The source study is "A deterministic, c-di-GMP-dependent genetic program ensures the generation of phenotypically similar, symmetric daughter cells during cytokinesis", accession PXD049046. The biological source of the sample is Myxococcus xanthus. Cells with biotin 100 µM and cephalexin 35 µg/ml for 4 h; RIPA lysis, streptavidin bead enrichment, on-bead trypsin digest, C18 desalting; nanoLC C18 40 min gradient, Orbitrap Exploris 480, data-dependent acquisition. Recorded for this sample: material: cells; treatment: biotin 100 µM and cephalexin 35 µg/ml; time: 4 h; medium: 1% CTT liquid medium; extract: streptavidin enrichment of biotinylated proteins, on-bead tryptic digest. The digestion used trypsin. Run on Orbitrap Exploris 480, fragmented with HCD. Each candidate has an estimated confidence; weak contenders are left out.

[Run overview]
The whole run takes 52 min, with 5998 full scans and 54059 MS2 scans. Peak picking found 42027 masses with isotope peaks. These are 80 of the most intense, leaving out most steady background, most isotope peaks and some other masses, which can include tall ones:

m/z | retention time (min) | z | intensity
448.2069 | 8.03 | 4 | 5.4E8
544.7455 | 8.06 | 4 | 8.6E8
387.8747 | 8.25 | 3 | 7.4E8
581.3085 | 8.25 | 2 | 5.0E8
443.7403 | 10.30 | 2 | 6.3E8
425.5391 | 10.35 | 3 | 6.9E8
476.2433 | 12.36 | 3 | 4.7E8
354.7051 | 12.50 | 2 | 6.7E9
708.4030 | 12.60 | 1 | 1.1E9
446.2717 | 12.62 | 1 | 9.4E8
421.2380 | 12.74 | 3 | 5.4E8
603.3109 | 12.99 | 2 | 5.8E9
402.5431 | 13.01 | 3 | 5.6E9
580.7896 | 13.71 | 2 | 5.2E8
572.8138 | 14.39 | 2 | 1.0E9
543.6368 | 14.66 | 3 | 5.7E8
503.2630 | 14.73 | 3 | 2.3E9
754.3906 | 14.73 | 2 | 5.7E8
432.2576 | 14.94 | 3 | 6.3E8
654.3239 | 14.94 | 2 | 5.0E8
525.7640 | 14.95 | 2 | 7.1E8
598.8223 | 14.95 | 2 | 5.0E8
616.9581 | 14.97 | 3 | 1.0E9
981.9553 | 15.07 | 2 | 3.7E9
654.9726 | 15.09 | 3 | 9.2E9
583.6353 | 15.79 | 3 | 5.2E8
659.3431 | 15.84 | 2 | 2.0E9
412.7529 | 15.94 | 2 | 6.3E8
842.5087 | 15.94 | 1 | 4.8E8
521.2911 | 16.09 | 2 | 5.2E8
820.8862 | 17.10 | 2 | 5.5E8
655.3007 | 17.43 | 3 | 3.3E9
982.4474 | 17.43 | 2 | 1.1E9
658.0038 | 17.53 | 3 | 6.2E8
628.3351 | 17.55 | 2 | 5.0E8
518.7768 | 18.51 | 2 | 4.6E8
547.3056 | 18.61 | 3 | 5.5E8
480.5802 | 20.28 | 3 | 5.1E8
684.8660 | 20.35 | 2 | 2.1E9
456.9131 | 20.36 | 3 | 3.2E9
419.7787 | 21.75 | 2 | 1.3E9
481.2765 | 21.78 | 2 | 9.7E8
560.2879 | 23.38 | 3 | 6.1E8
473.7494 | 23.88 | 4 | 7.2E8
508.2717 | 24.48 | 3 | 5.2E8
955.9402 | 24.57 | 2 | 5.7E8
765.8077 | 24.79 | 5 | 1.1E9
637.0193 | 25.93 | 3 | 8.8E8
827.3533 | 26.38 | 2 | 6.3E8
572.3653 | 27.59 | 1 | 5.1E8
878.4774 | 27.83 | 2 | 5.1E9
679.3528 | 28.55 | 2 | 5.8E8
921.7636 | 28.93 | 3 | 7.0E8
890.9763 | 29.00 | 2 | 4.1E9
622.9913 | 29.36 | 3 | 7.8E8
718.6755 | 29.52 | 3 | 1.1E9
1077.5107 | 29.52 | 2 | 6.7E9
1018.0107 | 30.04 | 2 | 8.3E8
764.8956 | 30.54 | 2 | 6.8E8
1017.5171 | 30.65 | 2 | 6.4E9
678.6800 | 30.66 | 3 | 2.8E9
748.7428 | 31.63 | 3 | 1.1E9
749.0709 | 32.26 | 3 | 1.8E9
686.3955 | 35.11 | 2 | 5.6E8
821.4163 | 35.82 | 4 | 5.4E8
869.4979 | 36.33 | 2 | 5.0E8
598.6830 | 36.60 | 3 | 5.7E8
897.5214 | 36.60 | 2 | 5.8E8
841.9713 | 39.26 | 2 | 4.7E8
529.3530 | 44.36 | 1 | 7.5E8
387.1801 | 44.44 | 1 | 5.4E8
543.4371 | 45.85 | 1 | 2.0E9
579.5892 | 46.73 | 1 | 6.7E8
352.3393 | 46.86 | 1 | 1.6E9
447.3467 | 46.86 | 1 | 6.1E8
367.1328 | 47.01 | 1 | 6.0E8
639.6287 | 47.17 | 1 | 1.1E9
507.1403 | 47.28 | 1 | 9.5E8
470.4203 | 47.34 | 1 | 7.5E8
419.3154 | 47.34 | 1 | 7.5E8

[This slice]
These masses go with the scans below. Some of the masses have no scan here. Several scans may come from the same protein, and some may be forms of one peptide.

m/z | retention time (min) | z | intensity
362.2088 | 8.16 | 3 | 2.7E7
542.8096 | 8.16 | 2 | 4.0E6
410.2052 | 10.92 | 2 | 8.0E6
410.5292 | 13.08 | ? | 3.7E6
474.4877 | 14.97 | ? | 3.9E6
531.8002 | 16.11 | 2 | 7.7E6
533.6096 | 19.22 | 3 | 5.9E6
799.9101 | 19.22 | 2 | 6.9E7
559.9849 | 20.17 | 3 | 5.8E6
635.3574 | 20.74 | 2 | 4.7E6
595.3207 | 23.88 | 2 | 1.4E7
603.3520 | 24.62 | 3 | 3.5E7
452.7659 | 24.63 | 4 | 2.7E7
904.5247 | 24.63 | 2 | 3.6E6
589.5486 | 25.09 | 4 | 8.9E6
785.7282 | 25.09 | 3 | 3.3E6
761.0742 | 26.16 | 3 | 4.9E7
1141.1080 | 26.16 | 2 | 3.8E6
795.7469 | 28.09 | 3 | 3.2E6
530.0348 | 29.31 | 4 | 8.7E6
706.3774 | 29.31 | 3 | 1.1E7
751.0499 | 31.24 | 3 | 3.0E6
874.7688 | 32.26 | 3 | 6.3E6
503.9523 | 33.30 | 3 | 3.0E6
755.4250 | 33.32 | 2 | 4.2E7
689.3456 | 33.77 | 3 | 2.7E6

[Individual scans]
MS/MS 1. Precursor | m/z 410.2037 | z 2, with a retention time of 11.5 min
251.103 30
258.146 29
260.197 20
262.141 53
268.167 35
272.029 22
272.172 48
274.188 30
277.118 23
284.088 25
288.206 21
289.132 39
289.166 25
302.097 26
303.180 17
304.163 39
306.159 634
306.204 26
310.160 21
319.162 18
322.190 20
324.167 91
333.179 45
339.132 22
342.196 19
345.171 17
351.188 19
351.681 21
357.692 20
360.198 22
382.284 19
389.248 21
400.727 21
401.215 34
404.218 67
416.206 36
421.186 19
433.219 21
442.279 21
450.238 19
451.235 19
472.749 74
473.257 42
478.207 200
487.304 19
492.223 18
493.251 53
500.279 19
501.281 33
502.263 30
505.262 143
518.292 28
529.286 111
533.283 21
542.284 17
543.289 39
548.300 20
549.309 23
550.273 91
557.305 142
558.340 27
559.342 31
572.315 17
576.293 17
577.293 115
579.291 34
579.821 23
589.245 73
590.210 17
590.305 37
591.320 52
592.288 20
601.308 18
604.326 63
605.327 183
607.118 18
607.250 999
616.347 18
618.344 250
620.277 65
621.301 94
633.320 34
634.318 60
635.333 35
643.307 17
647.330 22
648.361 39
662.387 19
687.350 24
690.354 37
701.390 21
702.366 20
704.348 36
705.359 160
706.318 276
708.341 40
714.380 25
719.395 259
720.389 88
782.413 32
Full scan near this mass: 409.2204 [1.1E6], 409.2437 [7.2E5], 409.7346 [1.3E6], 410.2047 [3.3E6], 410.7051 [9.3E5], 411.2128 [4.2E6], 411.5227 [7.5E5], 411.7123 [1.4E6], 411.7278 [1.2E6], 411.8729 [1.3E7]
Possible peptides:
1. LVEGDMR (prob. 99%)
Protein: Methyltransferase type 11 domain-containing protein (MXAN_4369, Q1D481)
Annotation: y(2) at 306.16; y(3) at 421.19; y(4) at 478.21; y(5) at 607.25; y(6) at 706.32; y(2)-NH3 at 289.13; y(5)-H2O at 589.25; int. EGD-H2O at 284.09; int. EGD at 302.10

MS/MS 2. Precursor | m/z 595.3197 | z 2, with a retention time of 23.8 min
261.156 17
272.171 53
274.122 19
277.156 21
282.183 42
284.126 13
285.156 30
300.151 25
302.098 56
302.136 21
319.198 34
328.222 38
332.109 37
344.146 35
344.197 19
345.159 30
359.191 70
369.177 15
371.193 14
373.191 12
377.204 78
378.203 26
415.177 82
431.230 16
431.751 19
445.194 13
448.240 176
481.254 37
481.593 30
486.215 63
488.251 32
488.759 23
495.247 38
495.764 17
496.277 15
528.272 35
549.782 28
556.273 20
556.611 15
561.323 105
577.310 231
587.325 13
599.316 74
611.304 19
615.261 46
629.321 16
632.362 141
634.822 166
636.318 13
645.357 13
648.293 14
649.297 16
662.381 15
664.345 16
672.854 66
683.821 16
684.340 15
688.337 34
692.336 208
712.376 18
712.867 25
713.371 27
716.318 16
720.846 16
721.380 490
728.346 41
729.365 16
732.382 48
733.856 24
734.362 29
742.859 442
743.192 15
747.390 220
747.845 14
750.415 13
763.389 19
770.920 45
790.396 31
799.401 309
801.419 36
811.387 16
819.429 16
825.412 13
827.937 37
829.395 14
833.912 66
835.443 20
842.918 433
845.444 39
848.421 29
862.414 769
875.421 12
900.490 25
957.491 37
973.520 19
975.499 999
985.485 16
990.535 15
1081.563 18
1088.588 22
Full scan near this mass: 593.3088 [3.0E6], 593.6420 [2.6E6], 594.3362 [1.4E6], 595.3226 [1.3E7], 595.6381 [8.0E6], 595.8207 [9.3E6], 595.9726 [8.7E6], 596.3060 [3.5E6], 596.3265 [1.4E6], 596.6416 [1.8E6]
Possible peptides:
1. TLIDDALAETK (prob. 99%)
Protein: Phosphate acyltransferase (plsX, A0A4Y6CLB4)
Annotation: y(3) at 377.20; y(4) at 448.24; y(5) at 561.32; y(6) at 632.36; y(7) at 747.39; y(8) at 862.41; y(9) at 975.50; y(9)++ at 488.25; y(10) at 1088.59; b(3) at 328.22; b(6) at 629.32; y(3)-H2O at 359.19; y(7)-H2O at 729.37; y(9)-H2O at 957.49; b(6)-H2O at 611.30; int. AET-H2O at 284.13; int. DDA at 302.10; int. AET at 302.14; int. IDD at 344.15; int. DALA at 371.19

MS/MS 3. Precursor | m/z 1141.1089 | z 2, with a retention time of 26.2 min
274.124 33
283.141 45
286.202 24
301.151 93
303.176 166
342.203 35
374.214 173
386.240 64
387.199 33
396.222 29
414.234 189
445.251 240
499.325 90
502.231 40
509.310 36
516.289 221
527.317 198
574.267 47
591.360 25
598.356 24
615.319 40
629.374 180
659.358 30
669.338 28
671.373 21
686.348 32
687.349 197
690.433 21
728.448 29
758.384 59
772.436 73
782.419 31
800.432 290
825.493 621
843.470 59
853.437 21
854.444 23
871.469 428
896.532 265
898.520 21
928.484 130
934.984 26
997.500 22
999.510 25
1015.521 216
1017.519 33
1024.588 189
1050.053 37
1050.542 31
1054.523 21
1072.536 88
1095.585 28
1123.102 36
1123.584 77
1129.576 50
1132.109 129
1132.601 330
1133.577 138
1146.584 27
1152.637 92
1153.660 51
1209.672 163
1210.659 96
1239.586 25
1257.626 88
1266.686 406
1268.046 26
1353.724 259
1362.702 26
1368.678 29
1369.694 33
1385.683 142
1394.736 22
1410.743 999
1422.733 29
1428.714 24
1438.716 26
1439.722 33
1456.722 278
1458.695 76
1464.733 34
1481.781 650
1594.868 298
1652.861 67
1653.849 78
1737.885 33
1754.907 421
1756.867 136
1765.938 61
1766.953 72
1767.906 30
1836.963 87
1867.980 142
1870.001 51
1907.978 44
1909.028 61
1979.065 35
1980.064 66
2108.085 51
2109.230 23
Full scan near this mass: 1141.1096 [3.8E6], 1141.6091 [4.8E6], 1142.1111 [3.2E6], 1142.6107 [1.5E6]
Possible peptides:
1. GKDILC[+57.0215]LAGSGGQQAPVLAAAGAR (prob. 99%)
Protein: Methyltransferase type 11 domain-containing protein (MXAN_4369, Q1D481)
Annotation: y(3) at 303.18; y(4) at 374.21; y(5) at 445.25; y(6) at 516.29; y(7) at 629.37; y(8) at 728.45; y(9) at 825.49; y(10) at 896.53; y(11) at 1024.59; y(12) at 1152.64; y(13) at 1209.67; y(14) at 1266.69; y(15) at 1353.72; y(16) at 1410.74; y(17) at 1481.78; y(18) at 1594.87; y(19) at 1754.91; y(20) at 1867.98; b(3) at 301.15; b(4) at 414.23; b(5) at 527.32; b(6) at 687.35; b(7) at 800.43; b(8) at 871.47; b(9) at 928.48; b(10) at 1015.52; b(11) at 1072.54; b(12) at 1129.58; b(13) at 1257.63; b(14) at 1385.68; b(15) at 1456.72; b(18) at 1765.94; b(19) at 1836.96; y(19)-NH3 at 1737.89; b(3)-H2O at 283.14; b(4)-H2O at 396.22; b(5)-H2O at 509.31; b(6)-H2O at 669.34; b(7)-H2O at 782.42; b(8)-NH3 at 854.44; b(11)-H2O at 1054.52; b(15)-H2O at 1438.72; a(4) at 386.24; a(5) at 499.33; a(6) at 659.36; a(7) at 772.44; a(8) at 843.47; precursor-H2O++ at 1132.11; precursor-NH3++ at 1132.60; int. LC[+57.0215] at 274.12; int. DIL at 342.20; int. DILC[+57.0215] at 502.23; b(15)-H2O isotope at 1439.72; b(18) isotope at 1766.95

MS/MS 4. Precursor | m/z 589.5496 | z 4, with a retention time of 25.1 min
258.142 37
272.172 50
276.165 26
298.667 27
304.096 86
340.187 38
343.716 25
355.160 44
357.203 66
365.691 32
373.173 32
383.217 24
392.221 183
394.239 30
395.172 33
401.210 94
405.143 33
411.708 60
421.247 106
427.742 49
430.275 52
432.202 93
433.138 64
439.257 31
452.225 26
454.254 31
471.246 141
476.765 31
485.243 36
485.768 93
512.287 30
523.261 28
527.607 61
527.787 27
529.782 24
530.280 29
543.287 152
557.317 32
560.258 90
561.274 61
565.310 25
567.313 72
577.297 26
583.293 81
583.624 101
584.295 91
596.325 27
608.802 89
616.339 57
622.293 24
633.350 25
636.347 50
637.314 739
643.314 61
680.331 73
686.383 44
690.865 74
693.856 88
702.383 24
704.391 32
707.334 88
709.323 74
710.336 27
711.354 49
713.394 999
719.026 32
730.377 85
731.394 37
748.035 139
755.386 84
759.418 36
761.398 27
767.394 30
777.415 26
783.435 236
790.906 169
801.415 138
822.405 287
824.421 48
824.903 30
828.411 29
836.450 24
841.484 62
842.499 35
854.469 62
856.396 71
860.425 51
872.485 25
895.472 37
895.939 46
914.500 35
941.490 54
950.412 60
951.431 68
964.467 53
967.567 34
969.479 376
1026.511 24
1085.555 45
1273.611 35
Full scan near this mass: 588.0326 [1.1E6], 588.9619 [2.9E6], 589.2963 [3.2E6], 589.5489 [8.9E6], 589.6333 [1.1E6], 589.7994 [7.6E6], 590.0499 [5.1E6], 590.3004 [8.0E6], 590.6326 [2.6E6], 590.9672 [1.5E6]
Possible peptides:
1. ISVQHAADFIGMDEKPGEALAR (prob. 99%)
Protein: Phosphate acyltransferase (plsX, A0A4Y6CLB4)
Annotation: y(4) at 430.28; y(6) at 616.34; y(7) at 713.39; y(7)++ at 357.20; y(8) at 841.48; y(8)++ at 421.25; y(9)++ at 485.77; y(10) at 1085.56; y(10)++ at 543.29; y(11)++ at 608.80; y(12) at 1273.61; y(12)++ at 637.31; y(13)++ at 693.86; y(14)++ at 767.39; y(15)++ at 824.90; y(16)++ at 860.43; y(17)++ at 895.94; y(18)++ at 964.47; y(18)+++ at 643.31; y(20)+++ at 719.03; y(21)+++ at 748.04; b(5) at 565.31; b(6) at 636.35; b(8) at 822.41; b(8)++ at 411.71; b(9) at 969.48; b(9)++ at 485.24; y(9)-H2O++ at 476.77; int. GMD at 304.10; int. PGEA at 355.16; int. DEK at 373.17; int. GMDE at 433.14; int. SVQH at 452.23
Likely interfering peptide: TPVKEFLGADFQC[+57.0215]PR (3+, m/z 588.96): y(2) at 272.17; y(3) at 432.20; y(4) at 560.26; b(6) at 702.38; b(8) at 872.49; y(8) at 950.41

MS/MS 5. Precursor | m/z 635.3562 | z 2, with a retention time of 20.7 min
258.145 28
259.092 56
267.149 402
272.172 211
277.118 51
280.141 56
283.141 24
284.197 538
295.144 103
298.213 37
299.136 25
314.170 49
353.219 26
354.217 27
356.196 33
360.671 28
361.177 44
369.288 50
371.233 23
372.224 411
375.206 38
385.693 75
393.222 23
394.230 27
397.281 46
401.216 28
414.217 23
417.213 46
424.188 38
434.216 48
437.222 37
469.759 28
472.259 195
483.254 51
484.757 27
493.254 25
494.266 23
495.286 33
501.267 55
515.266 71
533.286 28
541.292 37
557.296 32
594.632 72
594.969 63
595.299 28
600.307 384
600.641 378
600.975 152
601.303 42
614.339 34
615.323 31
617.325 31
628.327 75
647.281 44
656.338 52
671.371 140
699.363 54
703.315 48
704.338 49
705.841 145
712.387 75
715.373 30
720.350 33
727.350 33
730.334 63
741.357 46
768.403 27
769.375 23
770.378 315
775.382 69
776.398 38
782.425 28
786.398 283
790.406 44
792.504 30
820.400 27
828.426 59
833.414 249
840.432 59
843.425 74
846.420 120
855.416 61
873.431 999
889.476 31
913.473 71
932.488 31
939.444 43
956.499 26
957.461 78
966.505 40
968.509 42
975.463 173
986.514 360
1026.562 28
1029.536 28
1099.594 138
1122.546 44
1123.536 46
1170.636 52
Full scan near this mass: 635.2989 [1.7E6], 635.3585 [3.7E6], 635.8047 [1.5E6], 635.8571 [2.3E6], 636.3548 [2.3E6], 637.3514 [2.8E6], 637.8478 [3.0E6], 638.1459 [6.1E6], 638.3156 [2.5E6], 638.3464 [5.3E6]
Possible peptides:
1. VALLSN[+0.9840]GIEPQK (prob. 99%)
Protein: Phosphate acyltransferase (plsX, A0A4Y6CLB4)
Annotation: y(3) at 372.22; y(4) at 501.27; y(6) at 671.37; y(7) at 786.40; y(8) at 873.43; y(8)++ at 437.22; y(9) at 986.51; y(10) at 1099.59; y(11) at 1170.64; b(3) at 284.20; b(4) at 397.28; y(2)-NH3 at 258.15; y(4)-H2O at 483.25; y(7)-NH3 at 769.38; y(8)-H2O at 855.42; y(9)-H2O at 968.51; y(9)-H2O++ at 484.76; y(10)-H2O++ at 541.29; a(4) at 369.29; int. ALL at 298.21

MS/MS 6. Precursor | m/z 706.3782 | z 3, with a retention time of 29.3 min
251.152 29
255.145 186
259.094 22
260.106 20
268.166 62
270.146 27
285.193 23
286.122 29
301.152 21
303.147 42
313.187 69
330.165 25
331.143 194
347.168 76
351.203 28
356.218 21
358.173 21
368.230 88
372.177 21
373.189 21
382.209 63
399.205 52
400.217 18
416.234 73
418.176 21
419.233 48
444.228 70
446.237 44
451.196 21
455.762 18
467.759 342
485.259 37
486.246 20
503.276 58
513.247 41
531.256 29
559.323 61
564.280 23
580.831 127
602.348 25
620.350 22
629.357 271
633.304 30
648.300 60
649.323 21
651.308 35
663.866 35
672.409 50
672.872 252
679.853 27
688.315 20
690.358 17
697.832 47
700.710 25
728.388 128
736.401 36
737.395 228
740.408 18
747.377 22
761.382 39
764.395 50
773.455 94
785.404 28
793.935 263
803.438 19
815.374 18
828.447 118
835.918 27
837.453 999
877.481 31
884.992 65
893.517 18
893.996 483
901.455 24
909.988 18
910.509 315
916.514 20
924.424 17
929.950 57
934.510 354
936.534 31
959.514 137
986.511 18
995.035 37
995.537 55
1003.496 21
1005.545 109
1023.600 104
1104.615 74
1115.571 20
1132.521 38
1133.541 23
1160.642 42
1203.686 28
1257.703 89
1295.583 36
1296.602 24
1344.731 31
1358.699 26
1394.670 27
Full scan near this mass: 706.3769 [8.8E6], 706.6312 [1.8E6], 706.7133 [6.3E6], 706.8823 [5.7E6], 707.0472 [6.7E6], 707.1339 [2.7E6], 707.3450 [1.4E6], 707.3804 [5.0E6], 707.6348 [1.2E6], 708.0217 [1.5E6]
Possible peptides:
1. GAAMLSLESPHIHTLLVGDR (prob. 99%)
Protein: Phosphate acyltransferase (plsX, A0A4Y6CLB4)
Annotation: y(3) at 347.17; y(4) at 446.24; y(5) at 559.32; y(6) at 672.41; y(7) at 773.46; y(8) at 910.51; y(8)++ at 455.76; y(9) at 1023.60; y(10) at 1160.64; y(10)++ at 580.83; y(11) at 1257.70; y(11)++ at 629.36; y(12) at 1344.73; y(12)++ at 672.87; y(13)++ at 737.40; y(14)++ at 793.94; y(15)++ at 837.45; y(16)++ at 894.00; y(17)++ at 959.51; y(18)++ at 995.04; b(4) at 331.14; b(5) at 444.23; b(6) at 531.26; y(11)-H2O++ at 620.35; y(12)-H2O++ at 663.87; y(13)-H2O++ at 728.39; y(15)-H2O++ at 828.45; y(16)-H2O++ at 884.99; y(18)-NH3++ at 986.51; b(6)-H2O at 513.25; a(4) at 303.15; a(5) at 416.23; precursor-NH3+++ at 700.71; int. HI at 251.15; int. SLE at 330.17; int. ESPH at 451.20; y(18)++ isotope at 995.54
Likely interfering peptide: LLEELYSRPDAAYVVVAPPSHEVLR (4+, m/z 706.63): b(3) at 356.22; b(4) at 485.26; y(6) at 740.41; y(8) at 934.51; y(9) at 1005.55; y(10) at 1104.62; y(11) at 1203.69; b(12) at 1358.70

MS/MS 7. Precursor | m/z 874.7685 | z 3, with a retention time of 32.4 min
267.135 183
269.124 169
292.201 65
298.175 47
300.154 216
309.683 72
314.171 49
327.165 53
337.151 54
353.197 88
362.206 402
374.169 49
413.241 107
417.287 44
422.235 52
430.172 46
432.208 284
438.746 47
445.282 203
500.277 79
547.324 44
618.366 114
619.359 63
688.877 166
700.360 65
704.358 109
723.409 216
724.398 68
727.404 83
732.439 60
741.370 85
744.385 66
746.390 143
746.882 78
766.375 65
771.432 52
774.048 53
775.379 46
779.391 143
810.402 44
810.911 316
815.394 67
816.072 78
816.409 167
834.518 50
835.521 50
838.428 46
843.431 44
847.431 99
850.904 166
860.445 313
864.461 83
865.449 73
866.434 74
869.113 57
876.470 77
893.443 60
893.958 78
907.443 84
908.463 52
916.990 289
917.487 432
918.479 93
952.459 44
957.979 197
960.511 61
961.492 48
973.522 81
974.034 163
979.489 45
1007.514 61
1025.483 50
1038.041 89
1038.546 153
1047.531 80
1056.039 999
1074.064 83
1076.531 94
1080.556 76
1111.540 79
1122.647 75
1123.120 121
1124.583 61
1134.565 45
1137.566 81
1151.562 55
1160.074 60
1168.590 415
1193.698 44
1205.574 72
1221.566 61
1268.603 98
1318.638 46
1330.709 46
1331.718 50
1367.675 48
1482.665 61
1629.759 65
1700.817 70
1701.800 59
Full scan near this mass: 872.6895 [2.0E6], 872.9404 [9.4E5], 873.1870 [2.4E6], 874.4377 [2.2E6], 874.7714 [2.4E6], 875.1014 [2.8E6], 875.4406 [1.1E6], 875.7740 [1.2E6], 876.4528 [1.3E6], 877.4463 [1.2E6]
Possible peptides:
1. GTQPQPVTIAFDVMGTDHGPAEVVR (prob. 99%)
Protein: Phosphate acyltransferase (plsX, A0A4Y6CLB4)
Annotation: y(7) at 727.40; y(8) at 864.46; y(9) at 979.49; y(10) at 1080.56; y(11) at 1137.57; y(12) at 1268.60; y(13) at 1367.68; y(15) at 1629.76; y(15)++ at 815.39; y(16) at 1700.82; y(16)++ at 850.90; y(17)++ at 907.44; y(18)++ at 957.98; y(19)++ at 1007.51; y(20)++ at 1056.04; y(22)++ at 1168.59; y(22)+++ at 779.39; b(20)++ at 1025.48; y(8)-NH3 at 847.43; y(9)-H2O at 961.49; y(20)-NH3++ at 1047.53; y(21)-NH3++ at 1111.54; y(22)-NH3++ at 1160.07; b(3)-H2O at 269.12; int. PVT at 298.18; int. AEV at 300.15; int. TQP at 327.17

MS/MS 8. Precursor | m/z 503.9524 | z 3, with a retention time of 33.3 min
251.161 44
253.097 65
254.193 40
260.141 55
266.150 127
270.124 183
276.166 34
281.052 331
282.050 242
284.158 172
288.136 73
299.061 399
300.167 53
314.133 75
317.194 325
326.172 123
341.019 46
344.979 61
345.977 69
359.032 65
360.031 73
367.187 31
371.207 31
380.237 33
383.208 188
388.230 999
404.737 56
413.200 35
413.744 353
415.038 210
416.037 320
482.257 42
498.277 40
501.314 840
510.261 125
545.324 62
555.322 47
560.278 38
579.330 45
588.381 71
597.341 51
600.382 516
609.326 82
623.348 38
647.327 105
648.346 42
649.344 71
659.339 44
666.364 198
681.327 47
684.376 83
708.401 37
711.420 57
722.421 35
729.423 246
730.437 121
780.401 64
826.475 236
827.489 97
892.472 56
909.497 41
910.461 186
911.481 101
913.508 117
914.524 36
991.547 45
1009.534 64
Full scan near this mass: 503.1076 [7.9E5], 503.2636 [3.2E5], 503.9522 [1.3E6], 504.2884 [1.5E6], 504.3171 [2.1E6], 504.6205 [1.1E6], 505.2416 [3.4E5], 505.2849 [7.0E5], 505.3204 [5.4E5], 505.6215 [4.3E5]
Possible peptides:
1. WTLPVSPEVIAAAR (prob. 99%)
Protein: Methyltransferase type 11 domain-containing protein (MXAN_4369, Q1D481)
Annotation: y(3) at 317.19; y(4) at 388.23; y(5) at 501.31; y(5)++ at 251.16; y(6) at 600.38; y(7) at 729.42; y(8) at 826.48; y(8)++ at 413.74; y(9) at 913.51; y(11)++ at 555.32; b(2) at 288.14; b(4) at 498.28; b(5) at 597.34; b(6) at 684.38; b(8) at 910.46; b(9) at 1009.53; y(3)-NH3 at 300.17; y(4)-NH3 at 371.21; y(7)-H2O at 711.42; y(8)-H2O++ at 404.74; b(2)-H2O at 270.12; b(3)-H2O at 383.21; b(5)-H2O at 579.33; b(6)-H2O at 666.36; b(8)-H2O at 892.47; a(2) at 260.14; int. PVS-H2O at 266.15; int. PVS at 284.16; int. SPE at 314.13; int. PEV at 326.17; int. VSPE at 413.20; int. PVSPEV at 609.33

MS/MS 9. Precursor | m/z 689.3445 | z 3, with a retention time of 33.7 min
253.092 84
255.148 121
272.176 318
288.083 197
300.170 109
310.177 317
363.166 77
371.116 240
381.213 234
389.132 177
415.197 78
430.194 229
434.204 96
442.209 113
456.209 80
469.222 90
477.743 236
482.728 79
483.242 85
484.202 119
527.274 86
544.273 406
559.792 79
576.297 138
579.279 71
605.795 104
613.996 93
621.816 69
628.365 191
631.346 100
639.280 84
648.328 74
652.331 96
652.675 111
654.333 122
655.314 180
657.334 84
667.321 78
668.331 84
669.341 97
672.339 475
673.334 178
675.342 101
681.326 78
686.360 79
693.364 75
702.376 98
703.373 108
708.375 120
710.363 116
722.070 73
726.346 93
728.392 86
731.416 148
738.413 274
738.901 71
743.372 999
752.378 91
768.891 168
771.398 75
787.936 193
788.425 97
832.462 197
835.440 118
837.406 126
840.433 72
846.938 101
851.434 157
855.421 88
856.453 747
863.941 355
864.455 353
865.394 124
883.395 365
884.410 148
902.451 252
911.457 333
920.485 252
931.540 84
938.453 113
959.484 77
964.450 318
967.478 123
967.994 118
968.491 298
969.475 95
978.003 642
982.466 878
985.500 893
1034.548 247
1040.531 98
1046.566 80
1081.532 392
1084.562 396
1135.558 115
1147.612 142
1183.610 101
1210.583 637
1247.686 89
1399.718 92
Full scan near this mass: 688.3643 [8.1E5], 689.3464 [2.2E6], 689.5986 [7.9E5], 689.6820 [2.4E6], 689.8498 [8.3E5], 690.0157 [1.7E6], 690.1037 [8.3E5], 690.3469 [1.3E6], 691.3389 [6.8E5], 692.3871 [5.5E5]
Possible peptides:
1. MLEGVHDTVVELAQYAYK (prob. 99%)
Protein: Phosphate acyltransferase (plsX, A0A4Y6CLB4)
Annotation: y(2) at 310.18; y(3) at 381.21; y(4) at 544.27; y(5) at 672.34; y(6) at 743.37; y(7) at 856.45; y(8) at 985.50; y(9) at 1084.56; y(12) at 1399.72; y(13)++ at 768.89; y(15)++ at 846.94; y(16)++ at 911.46; y(17)++ at 967.99; b(6) at 667.32; b(8) at 883.40; b(8)++ at 442.21; b(9) at 982.47; b(10) at 1081.53; b(11) at 1210.58; b(11)++ at 605.80; y(5)-NH3 at 655.31; y(6)-NH3 at 726.35; y(8)-H2O at 967.48; y(8)-NH3 at 968.49; y(16)-H2O++ at 902.45; y(17)-NH3++ at 959.48; b(8)-H2O at 865.39; b(9)-H2O at 964.45; b(9)-H2O++ at 482.73; int. HD at 253.09; int. AQY at 363.17; int. AQYA at 434.20
Likely interfering peptide: DGDTLWLDLGSGAHAVTDVTFRPPSK (4+, m/z 689.60): b(3) at 288.08; b(4) at 389.13; y(6) at 731.42; y(7) at 832.46; y(8) at 931.54; y(9) at 1046.57; y(10) at 1147.61

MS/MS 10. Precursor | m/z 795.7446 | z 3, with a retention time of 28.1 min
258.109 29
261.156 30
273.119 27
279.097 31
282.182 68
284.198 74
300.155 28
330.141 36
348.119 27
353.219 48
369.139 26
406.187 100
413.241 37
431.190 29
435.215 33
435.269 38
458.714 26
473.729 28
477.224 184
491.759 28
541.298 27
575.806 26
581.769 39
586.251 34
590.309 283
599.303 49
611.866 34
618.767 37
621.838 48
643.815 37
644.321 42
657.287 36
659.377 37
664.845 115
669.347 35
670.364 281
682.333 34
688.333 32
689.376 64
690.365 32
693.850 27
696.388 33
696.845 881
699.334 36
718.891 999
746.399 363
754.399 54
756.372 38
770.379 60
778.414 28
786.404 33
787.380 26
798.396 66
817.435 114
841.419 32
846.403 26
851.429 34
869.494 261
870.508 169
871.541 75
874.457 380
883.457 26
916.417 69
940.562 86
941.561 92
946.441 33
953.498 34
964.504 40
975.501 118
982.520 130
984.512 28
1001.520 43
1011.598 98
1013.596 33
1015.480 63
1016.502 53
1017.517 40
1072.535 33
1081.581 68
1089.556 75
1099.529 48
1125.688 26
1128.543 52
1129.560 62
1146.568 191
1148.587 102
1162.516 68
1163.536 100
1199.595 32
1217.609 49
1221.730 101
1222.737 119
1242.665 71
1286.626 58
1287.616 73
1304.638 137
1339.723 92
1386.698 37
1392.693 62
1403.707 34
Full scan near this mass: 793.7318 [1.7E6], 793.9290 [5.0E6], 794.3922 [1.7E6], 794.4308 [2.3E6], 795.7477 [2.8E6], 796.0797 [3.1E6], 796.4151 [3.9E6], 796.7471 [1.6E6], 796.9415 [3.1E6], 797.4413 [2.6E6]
Possible peptides:
1. LVAEGEAQALVSAGNTGAGVLAC[+57.0215]AR (prob. 99%)
Protein: Phosphate acyltransferase (plsX, A0A4Y6CLB4)
Annotation: y(3) at 406.19; y(4) at 477.22; y(5) at 590.31; y(6) at 689.38; y(7) at 746.40; y(8) at 817.44; y(9) at 874.46; y(10) at 975.50; y(11) at 1089.56; y(12) at 1146.57; y(13) at 1217.61; y(14) at 1304.64; y(15) at 1403.71; b(3) at 284.20; b(4) at 413.24; b(6) at 599.30; b(8) at 798.40; b(10) at 982.52; b(11) at 1081.58; y(13)-H2O at 1199.60; y(14)-H2O at 1286.63; y(14)-NH3 at 1287.62; y(14)-H2O++ at 643.82; y(15)-NH3++ at 693.85; b(9)-H2O at 851.43; b(10)-H2O at 964.50; int. AEG at 258.11; int. GNT at 273.12; int. VAE at 300.16; int. SAGN at 330.14; y(14)-H2O++ isotope at 644.32

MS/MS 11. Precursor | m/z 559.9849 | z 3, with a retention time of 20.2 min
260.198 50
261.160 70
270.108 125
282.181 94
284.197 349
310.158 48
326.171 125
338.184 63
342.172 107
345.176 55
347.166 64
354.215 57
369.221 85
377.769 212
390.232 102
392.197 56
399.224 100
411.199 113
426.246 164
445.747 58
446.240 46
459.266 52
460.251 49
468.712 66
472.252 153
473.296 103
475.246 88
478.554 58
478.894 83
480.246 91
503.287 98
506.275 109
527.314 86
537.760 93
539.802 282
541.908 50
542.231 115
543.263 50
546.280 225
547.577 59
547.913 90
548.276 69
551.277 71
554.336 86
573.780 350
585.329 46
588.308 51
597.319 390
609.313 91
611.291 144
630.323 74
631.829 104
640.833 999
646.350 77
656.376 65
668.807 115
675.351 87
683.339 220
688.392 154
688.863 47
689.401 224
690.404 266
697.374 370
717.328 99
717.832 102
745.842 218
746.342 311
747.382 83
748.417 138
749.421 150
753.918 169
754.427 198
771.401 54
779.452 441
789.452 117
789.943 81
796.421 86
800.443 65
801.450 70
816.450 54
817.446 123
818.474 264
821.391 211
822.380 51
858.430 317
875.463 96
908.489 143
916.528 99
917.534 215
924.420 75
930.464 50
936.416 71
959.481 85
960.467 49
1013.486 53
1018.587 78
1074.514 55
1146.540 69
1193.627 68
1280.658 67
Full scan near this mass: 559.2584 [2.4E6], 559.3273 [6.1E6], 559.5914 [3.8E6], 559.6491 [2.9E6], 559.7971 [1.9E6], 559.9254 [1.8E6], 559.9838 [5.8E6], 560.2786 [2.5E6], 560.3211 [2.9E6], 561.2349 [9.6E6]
Possible peptides:
1. VALLSN[+0.9840]GIEPQKGPPR with an M+1 precursor (prob. 80%)
Protein: Phosphate acyltransferase (plsX, A0A4Y6CLB4), if the peptide is right
Annotation: y(3) at 369.22; y(4) at 426.25; y(5) at 554.34; y(7) at 779.45; y(7)++ at 390.23; y(8) at 908.49; y(10)++ at 539.80; y(11) at 1193.63; y(11)++ at 597.32; y(12) at 1280.66; y(12)++ at 640.83; y(13)++ at 697.37; y(14)++ at 753.92; b(3) at 284.20; y(8)-H2O++ at 445.75; y(8)-NH3++ at 446.24; y(11)-H2O++ at 588.31; y(12)-H2O++ at 631.83; y(13)-NH3++ at 688.86; b(13)-NH3++ at 646.35; int. PQK at 354.22

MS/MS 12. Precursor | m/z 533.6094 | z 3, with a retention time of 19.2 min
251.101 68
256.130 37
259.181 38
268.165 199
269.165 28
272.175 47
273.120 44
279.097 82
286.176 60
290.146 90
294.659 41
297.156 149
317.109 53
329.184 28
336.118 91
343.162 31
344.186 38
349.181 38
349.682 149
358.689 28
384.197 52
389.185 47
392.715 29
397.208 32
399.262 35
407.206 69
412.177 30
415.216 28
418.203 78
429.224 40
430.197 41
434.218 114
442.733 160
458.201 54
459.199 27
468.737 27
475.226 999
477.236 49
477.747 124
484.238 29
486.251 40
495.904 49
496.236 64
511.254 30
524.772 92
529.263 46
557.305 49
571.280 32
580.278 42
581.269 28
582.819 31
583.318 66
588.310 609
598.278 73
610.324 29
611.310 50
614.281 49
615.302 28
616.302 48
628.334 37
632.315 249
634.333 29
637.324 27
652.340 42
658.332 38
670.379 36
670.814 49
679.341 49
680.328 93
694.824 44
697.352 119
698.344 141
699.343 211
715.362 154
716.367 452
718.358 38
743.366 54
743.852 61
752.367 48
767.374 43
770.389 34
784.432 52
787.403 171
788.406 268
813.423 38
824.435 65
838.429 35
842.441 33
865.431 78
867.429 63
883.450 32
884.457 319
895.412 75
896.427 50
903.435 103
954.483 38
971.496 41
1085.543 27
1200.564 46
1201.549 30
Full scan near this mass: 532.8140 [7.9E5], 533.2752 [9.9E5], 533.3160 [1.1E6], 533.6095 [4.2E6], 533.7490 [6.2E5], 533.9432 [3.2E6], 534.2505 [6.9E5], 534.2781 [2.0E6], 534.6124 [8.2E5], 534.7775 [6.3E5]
Possible peptides:
1. VSVLDNSPAQLGQDR (prob. 99%)
Protein: Methyltransferase type 11 domain-containing protein (MXAN_4369, Q1D481)
Annotation: y(2) at 290.15; y(3) at 418.20; y(4) at 475.23; y(5) at 588.31; y(5)++ at 294.66; y(6) at 716.37; y(6)++ at 358.69; y(7) at 787.40; y(8) at 884.46; y(8)++ at 442.73; y(9) at 971.50; y(9)++ at 486.25; y(10) at 1085.54; y(11) at 1200.56; b(3) at 286.18; b(4) at 399.26; b(6) at 628.33; b(7) at 715.36; b(9) at 883.45; y(2)-NH3 at 273.12; y(4)-NH3 at 458.20; y(5)-NH3 at 571.28; y(6)-NH3 at 699.34; y(6)-H2O++ at 349.68; y(7)-NH3 at 770.39; y(8)-NH3 at 867.43; y(8)-NH3++ at 434.22; y(9)-H2O++ at 477.24; b(3)-H2O at 268.17; b(6)-H2O at 610.32; b(6)-NH3 at 611.31; b(7)-H2O at 697.35; b(7)-NH3 at 698.34; b(9)-H2O at 865.43; int. SPA at 256.13; int. PAQ at 297.16; int. DNS at 317.11; int. LDN at 343.16; int. SVLD at 415.22; int. LDNS at 430.20

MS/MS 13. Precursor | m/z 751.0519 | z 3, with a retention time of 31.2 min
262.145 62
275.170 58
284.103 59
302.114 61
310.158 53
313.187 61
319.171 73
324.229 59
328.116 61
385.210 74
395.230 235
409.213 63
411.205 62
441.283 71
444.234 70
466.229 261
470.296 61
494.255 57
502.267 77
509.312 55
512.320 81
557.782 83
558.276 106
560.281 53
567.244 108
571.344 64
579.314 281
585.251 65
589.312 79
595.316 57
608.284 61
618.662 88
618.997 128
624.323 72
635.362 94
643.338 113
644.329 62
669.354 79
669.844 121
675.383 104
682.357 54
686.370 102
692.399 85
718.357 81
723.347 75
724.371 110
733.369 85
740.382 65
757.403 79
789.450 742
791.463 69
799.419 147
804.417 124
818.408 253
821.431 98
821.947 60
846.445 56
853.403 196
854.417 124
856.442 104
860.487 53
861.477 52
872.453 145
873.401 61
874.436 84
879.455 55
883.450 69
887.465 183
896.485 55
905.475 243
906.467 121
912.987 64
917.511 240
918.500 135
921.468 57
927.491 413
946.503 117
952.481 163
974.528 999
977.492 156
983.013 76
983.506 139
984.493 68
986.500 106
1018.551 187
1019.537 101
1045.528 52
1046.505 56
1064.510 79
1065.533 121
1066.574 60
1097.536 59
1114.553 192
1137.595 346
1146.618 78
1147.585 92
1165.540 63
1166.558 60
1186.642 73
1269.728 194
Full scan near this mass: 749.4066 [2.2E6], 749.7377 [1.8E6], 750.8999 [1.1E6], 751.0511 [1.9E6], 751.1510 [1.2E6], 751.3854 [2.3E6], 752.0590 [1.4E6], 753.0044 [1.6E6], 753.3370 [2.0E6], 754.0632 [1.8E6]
Possible peptides:
1. IKDITDWNQYGGAPILGFDK (prob. 99%)
Protein: Phosphate acyltransferase (plsX, A0A4Y6CLB4)
Annotation: y(3) at 409.21; y(4) at 466.23; y(5) at 579.31; y(6) at 692.40; y(7) at 789.45; y(7)++ at 395.23; y(8) at 860.49; y(9) at 917.51; y(10) at 974.53; y(11) at 1137.60; b(4) at 470.30; b(5) at 571.34; b(6) at 686.37; b(7) at 872.45; b(8) at 986.50; b(9) at 1114.55; b(9)++ at 557.78; y(12)-H2O++ at 624.32; b(6)-NH3 at 669.35; b(9)-NH3 at 1097.54; b(13)-NH3++ at 723.35; int. PIL at 324.23
Likely interfering peptide: KAAAVAYETLQPDDGSLPLLKPMSEVAGK (4+, m/z 750.65): y(3) at 275.17; b(5) at 441.28; b(6) at 512.32; b(7) at 675.38; y(8) at 818.41; b(9) at 905.48; y(9) at 946.50; b(10) at 1018.55; b(11) at 1146.62; y(12) at 1269.73

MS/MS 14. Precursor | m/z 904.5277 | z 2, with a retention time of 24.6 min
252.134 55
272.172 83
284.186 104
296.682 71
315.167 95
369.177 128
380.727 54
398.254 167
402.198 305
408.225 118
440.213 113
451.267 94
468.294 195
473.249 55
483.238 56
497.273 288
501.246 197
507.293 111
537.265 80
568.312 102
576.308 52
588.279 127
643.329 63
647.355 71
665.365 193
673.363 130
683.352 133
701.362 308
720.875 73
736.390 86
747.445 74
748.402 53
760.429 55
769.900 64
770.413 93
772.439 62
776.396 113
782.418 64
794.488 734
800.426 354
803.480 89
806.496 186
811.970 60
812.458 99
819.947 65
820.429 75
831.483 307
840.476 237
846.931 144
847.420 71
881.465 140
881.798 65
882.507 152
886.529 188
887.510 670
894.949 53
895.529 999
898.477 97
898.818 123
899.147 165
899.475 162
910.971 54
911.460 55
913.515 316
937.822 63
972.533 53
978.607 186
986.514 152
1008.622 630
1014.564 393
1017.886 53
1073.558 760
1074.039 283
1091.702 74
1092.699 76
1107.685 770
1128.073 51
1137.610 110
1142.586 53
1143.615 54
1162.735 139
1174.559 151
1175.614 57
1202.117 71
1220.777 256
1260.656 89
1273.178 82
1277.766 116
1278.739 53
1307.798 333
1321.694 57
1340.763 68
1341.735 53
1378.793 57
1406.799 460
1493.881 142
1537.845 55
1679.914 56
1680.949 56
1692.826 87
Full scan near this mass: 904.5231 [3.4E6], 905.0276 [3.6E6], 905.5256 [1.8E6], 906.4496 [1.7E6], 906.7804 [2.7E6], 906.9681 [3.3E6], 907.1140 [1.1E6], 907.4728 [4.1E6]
Possible peptides:
1. KGEWSIVLTPTKPVPR (prob. 99%)
Protein: Methyltransferase type 11 domain-containing protein (MXAN_4369, Q1D481)
Annotation: y(2) at 272.17; y(4) at 468.29; y(7) at 794.49; y(8) at 895.53; y(9) at 1008.62; y(10) at 1107.69; y(11) at 1220.78; y(12) at 1307.80; y(13) at 1493.88; y(13)++ at 747.45; y(14)++ at 811.97; y(15)++ at 840.48; b(3) at 315.17; b(4) at 501.25; b(5) at 588.28; b(6) at 701.36; b(7) at 800.43; b(8) at 913.52; b(9) at 1014.56; b(12) at 1340.76; y(4)-NH3 at 451.27; y(15)-H2O++ at 831.48; b(4)-H2O at 483.24; b(6)-H2O at 683.35; b(7)-H2O at 782.42; b(14)-NH3++ at 760.43; a(4) at 473.25; a(6) at 673.36; a(7) at 772.44

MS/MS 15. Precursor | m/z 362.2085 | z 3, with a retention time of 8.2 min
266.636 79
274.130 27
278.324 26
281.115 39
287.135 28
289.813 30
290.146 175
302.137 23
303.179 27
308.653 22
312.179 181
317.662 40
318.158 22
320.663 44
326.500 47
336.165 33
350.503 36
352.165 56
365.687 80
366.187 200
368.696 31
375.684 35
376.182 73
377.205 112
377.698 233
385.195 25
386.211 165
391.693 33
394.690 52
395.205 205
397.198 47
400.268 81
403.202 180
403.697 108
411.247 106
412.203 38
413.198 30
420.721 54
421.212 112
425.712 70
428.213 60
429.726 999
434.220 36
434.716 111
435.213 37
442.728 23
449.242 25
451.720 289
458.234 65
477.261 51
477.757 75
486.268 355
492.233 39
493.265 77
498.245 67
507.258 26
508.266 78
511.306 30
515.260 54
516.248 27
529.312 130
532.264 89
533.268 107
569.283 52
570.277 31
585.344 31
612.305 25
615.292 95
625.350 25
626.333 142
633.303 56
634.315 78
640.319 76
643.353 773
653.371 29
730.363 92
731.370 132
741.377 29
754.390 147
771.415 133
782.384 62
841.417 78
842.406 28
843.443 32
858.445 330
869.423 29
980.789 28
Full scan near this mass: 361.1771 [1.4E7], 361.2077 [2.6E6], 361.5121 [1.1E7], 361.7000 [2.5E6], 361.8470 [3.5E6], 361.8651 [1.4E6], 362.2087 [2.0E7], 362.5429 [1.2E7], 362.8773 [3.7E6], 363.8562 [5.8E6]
Possible peptides:
1. IISQNERPK (prob. 99%)
Protein: Phosphate acyltransferase (plsX, A0A4Y6CLB4)
Annotation: y(3) at 400.27; y(4) at 529.31; y(5) at 643.35; y(6) at 771.42; y(6)++ at 386.21; y(7) at 858.45; y(7)++ at 429.73; y(8)++ at 486.27; y(4)-H2O at 511.31; y(5)-H2O at 625.35; y(5)-NH3 at 626.33; y(6)-NH3 at 754.39; y(6)-H2O++ at 377.21; y(6)-NH3++ at 377.70; y(7)-NH3 at 841.42; y(7)-H2O++ at 420.72; y(7)-NH3++ at 421.21; y(8)-H2O++ at 477.26; y(8)-NH3++ at 477.76
Likely interfering peptide: DVHPTHYGR (3+, m/z 361.18): b(3) at 352.17; y(3) at 395.21; y(4) at 532.26; y(6) at 730.36

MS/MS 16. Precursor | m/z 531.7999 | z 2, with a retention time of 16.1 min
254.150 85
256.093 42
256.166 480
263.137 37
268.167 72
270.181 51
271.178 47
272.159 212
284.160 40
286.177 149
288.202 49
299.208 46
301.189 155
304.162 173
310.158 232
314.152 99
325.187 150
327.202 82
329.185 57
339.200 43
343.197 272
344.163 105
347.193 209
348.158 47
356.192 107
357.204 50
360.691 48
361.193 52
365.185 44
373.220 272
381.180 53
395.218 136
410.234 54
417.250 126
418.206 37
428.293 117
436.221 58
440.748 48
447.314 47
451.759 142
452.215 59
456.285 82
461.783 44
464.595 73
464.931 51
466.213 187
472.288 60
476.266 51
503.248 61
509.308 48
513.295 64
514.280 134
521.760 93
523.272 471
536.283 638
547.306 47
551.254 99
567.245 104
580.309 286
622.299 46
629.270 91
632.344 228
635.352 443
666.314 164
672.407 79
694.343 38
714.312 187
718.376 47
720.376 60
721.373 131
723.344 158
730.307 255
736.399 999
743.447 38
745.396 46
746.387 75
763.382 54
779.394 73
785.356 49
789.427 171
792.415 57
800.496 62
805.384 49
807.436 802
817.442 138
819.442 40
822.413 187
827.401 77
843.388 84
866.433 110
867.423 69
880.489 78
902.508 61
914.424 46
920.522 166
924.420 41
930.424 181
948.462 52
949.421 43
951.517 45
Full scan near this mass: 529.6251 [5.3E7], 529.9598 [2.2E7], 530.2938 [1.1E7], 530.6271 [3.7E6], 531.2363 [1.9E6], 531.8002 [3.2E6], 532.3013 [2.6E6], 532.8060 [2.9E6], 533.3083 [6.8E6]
Possible peptides:
1. AALATVYPTR (prob. 99%)
Protein: Phosphate acyltransferase (plsX, A0A4Y6CLB4)
Annotation: y(3) at 373.22; y(4) at 536.28; y(5) at 635.35; y(6) at 736.40; y(7) at 807.44; y(8) at 920.52; b(3) at 256.17; b(4) at 327.20; y(3)-NH3 at 356.19; y(7)-H2O at 789.43; y(7)-H2O++ at 395.22; y(8)-H2O at 902.51; y(8)-H2O++ at 451.76; b(6)-H2O at 509.31; a(4) at 299.21; int. ATV-H2O at 254.15; int. LAT-H2O at 268.17; int. ATV at 272.16; int. LAT at 286.18
Likely interfering peptide: MSIYDASM[+15.9949]K (2+, m/z 531.23): y(3) at 381.18; y(4) at 452.22; y(5) at 567.25; y(6) at 730.31; y(7) at 843.39; y(8) at 930.42

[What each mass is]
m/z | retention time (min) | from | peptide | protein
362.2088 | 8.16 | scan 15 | IISQNERPK | plsX
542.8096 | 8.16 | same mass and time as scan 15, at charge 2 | IISQNERPK | plsX
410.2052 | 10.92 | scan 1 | LVEGDMR | Methyltransferase type 11 domain-containing protein (Q1D481)
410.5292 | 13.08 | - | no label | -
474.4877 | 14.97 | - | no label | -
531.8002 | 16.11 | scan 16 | AALATVYPTR | plsX
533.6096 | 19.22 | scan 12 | VSVLDNSPAQLGQDR | Methyltransferase type 11 domain-containing protein (Q1D481)
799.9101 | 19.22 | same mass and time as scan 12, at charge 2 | VSVLDNSPAQLGQDR | Methyltransferase type 11 domain-containing protein (Q1D481)
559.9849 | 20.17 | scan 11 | VALLSN[+0.9840]GIEPQKGPPR with an M+1 precursor (uncertain) | plsX, if the peptide is right
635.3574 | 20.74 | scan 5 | VALLSN[+0.9840]GIEPQK | plsX
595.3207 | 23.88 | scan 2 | TLIDDALAETK | plsX
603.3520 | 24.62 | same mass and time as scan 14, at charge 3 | KGEWSIVLTPTKPVPR | Methyltransferase type 11 domain-containing protein (Q1D481)
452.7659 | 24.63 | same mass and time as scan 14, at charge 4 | KGEWSIVLTPTKPVPR | Methyltransferase type 11 domain-containing protein (Q1D481)
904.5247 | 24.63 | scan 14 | KGEWSIVLTPTKPVPR | Methyltransferase type 11 domain-containing protein (Q1D481)
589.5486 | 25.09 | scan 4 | ISVQHAADFIGMDEKPGEALAR | plsX
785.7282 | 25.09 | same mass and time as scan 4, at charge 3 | ISVQHAADFIGMDEKPGEALAR | plsX
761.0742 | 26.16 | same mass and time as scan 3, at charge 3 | GKDILC[+57.0215]LAGSGGQQAPVLAAAGAR | Methyltransferase type 11 domain-containing protein (Q1D481)
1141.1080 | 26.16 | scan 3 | GKDILC[+57.0215]LAGSGGQQAPVLAAAGAR | Methyltransferase type 11 domain-containing protein (Q1D481)
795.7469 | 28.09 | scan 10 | LVAEGEAQALVSAGNTGAGVLAC[+57.0215]AR | plsX
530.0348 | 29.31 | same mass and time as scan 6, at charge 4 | GAAMLSLESPHIHTLLVGDR | plsX
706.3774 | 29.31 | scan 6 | GAAMLSLESPHIHTLLVGDR | plsX
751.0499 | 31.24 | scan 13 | IKDITDWNQYGGAPILGFDK | plsX
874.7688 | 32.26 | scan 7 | GTQPQPVTIAFDVMGTDHGPAEVVR | plsX
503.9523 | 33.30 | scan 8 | WTLPVSPEVIAAAR | Methyltransferase type 11 domain-containing protein (Q1D481)
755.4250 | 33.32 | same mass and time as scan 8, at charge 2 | WTLPVSPEVIAAAR | Methyltransferase type 11 domain-containing protein (Q1D481)
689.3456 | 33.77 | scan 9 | MLEGVHDTVVELAQYAYK | plsX

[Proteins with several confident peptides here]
- Scans 1, 3, 8, 12 and 14: 5 peptides of Methyltransferase type 11 domain-containing protein (MXAN_4369, Q1D481). These scans cover residues 25-54, 62-100 and 112-118 of its 263 residues.
- Scans 2, 4, 5, 6, 7, 9, 10, 13, 15 and 16: 10 peptides of Phosphate acyltransferase (plsX, A0A4Y6CLB4). These scans cover residues 3-58, 64-85, 97-121, 132-141, 181-201, 251-268 and 287-306 of its 345 residues. Scan 11 may belong here too.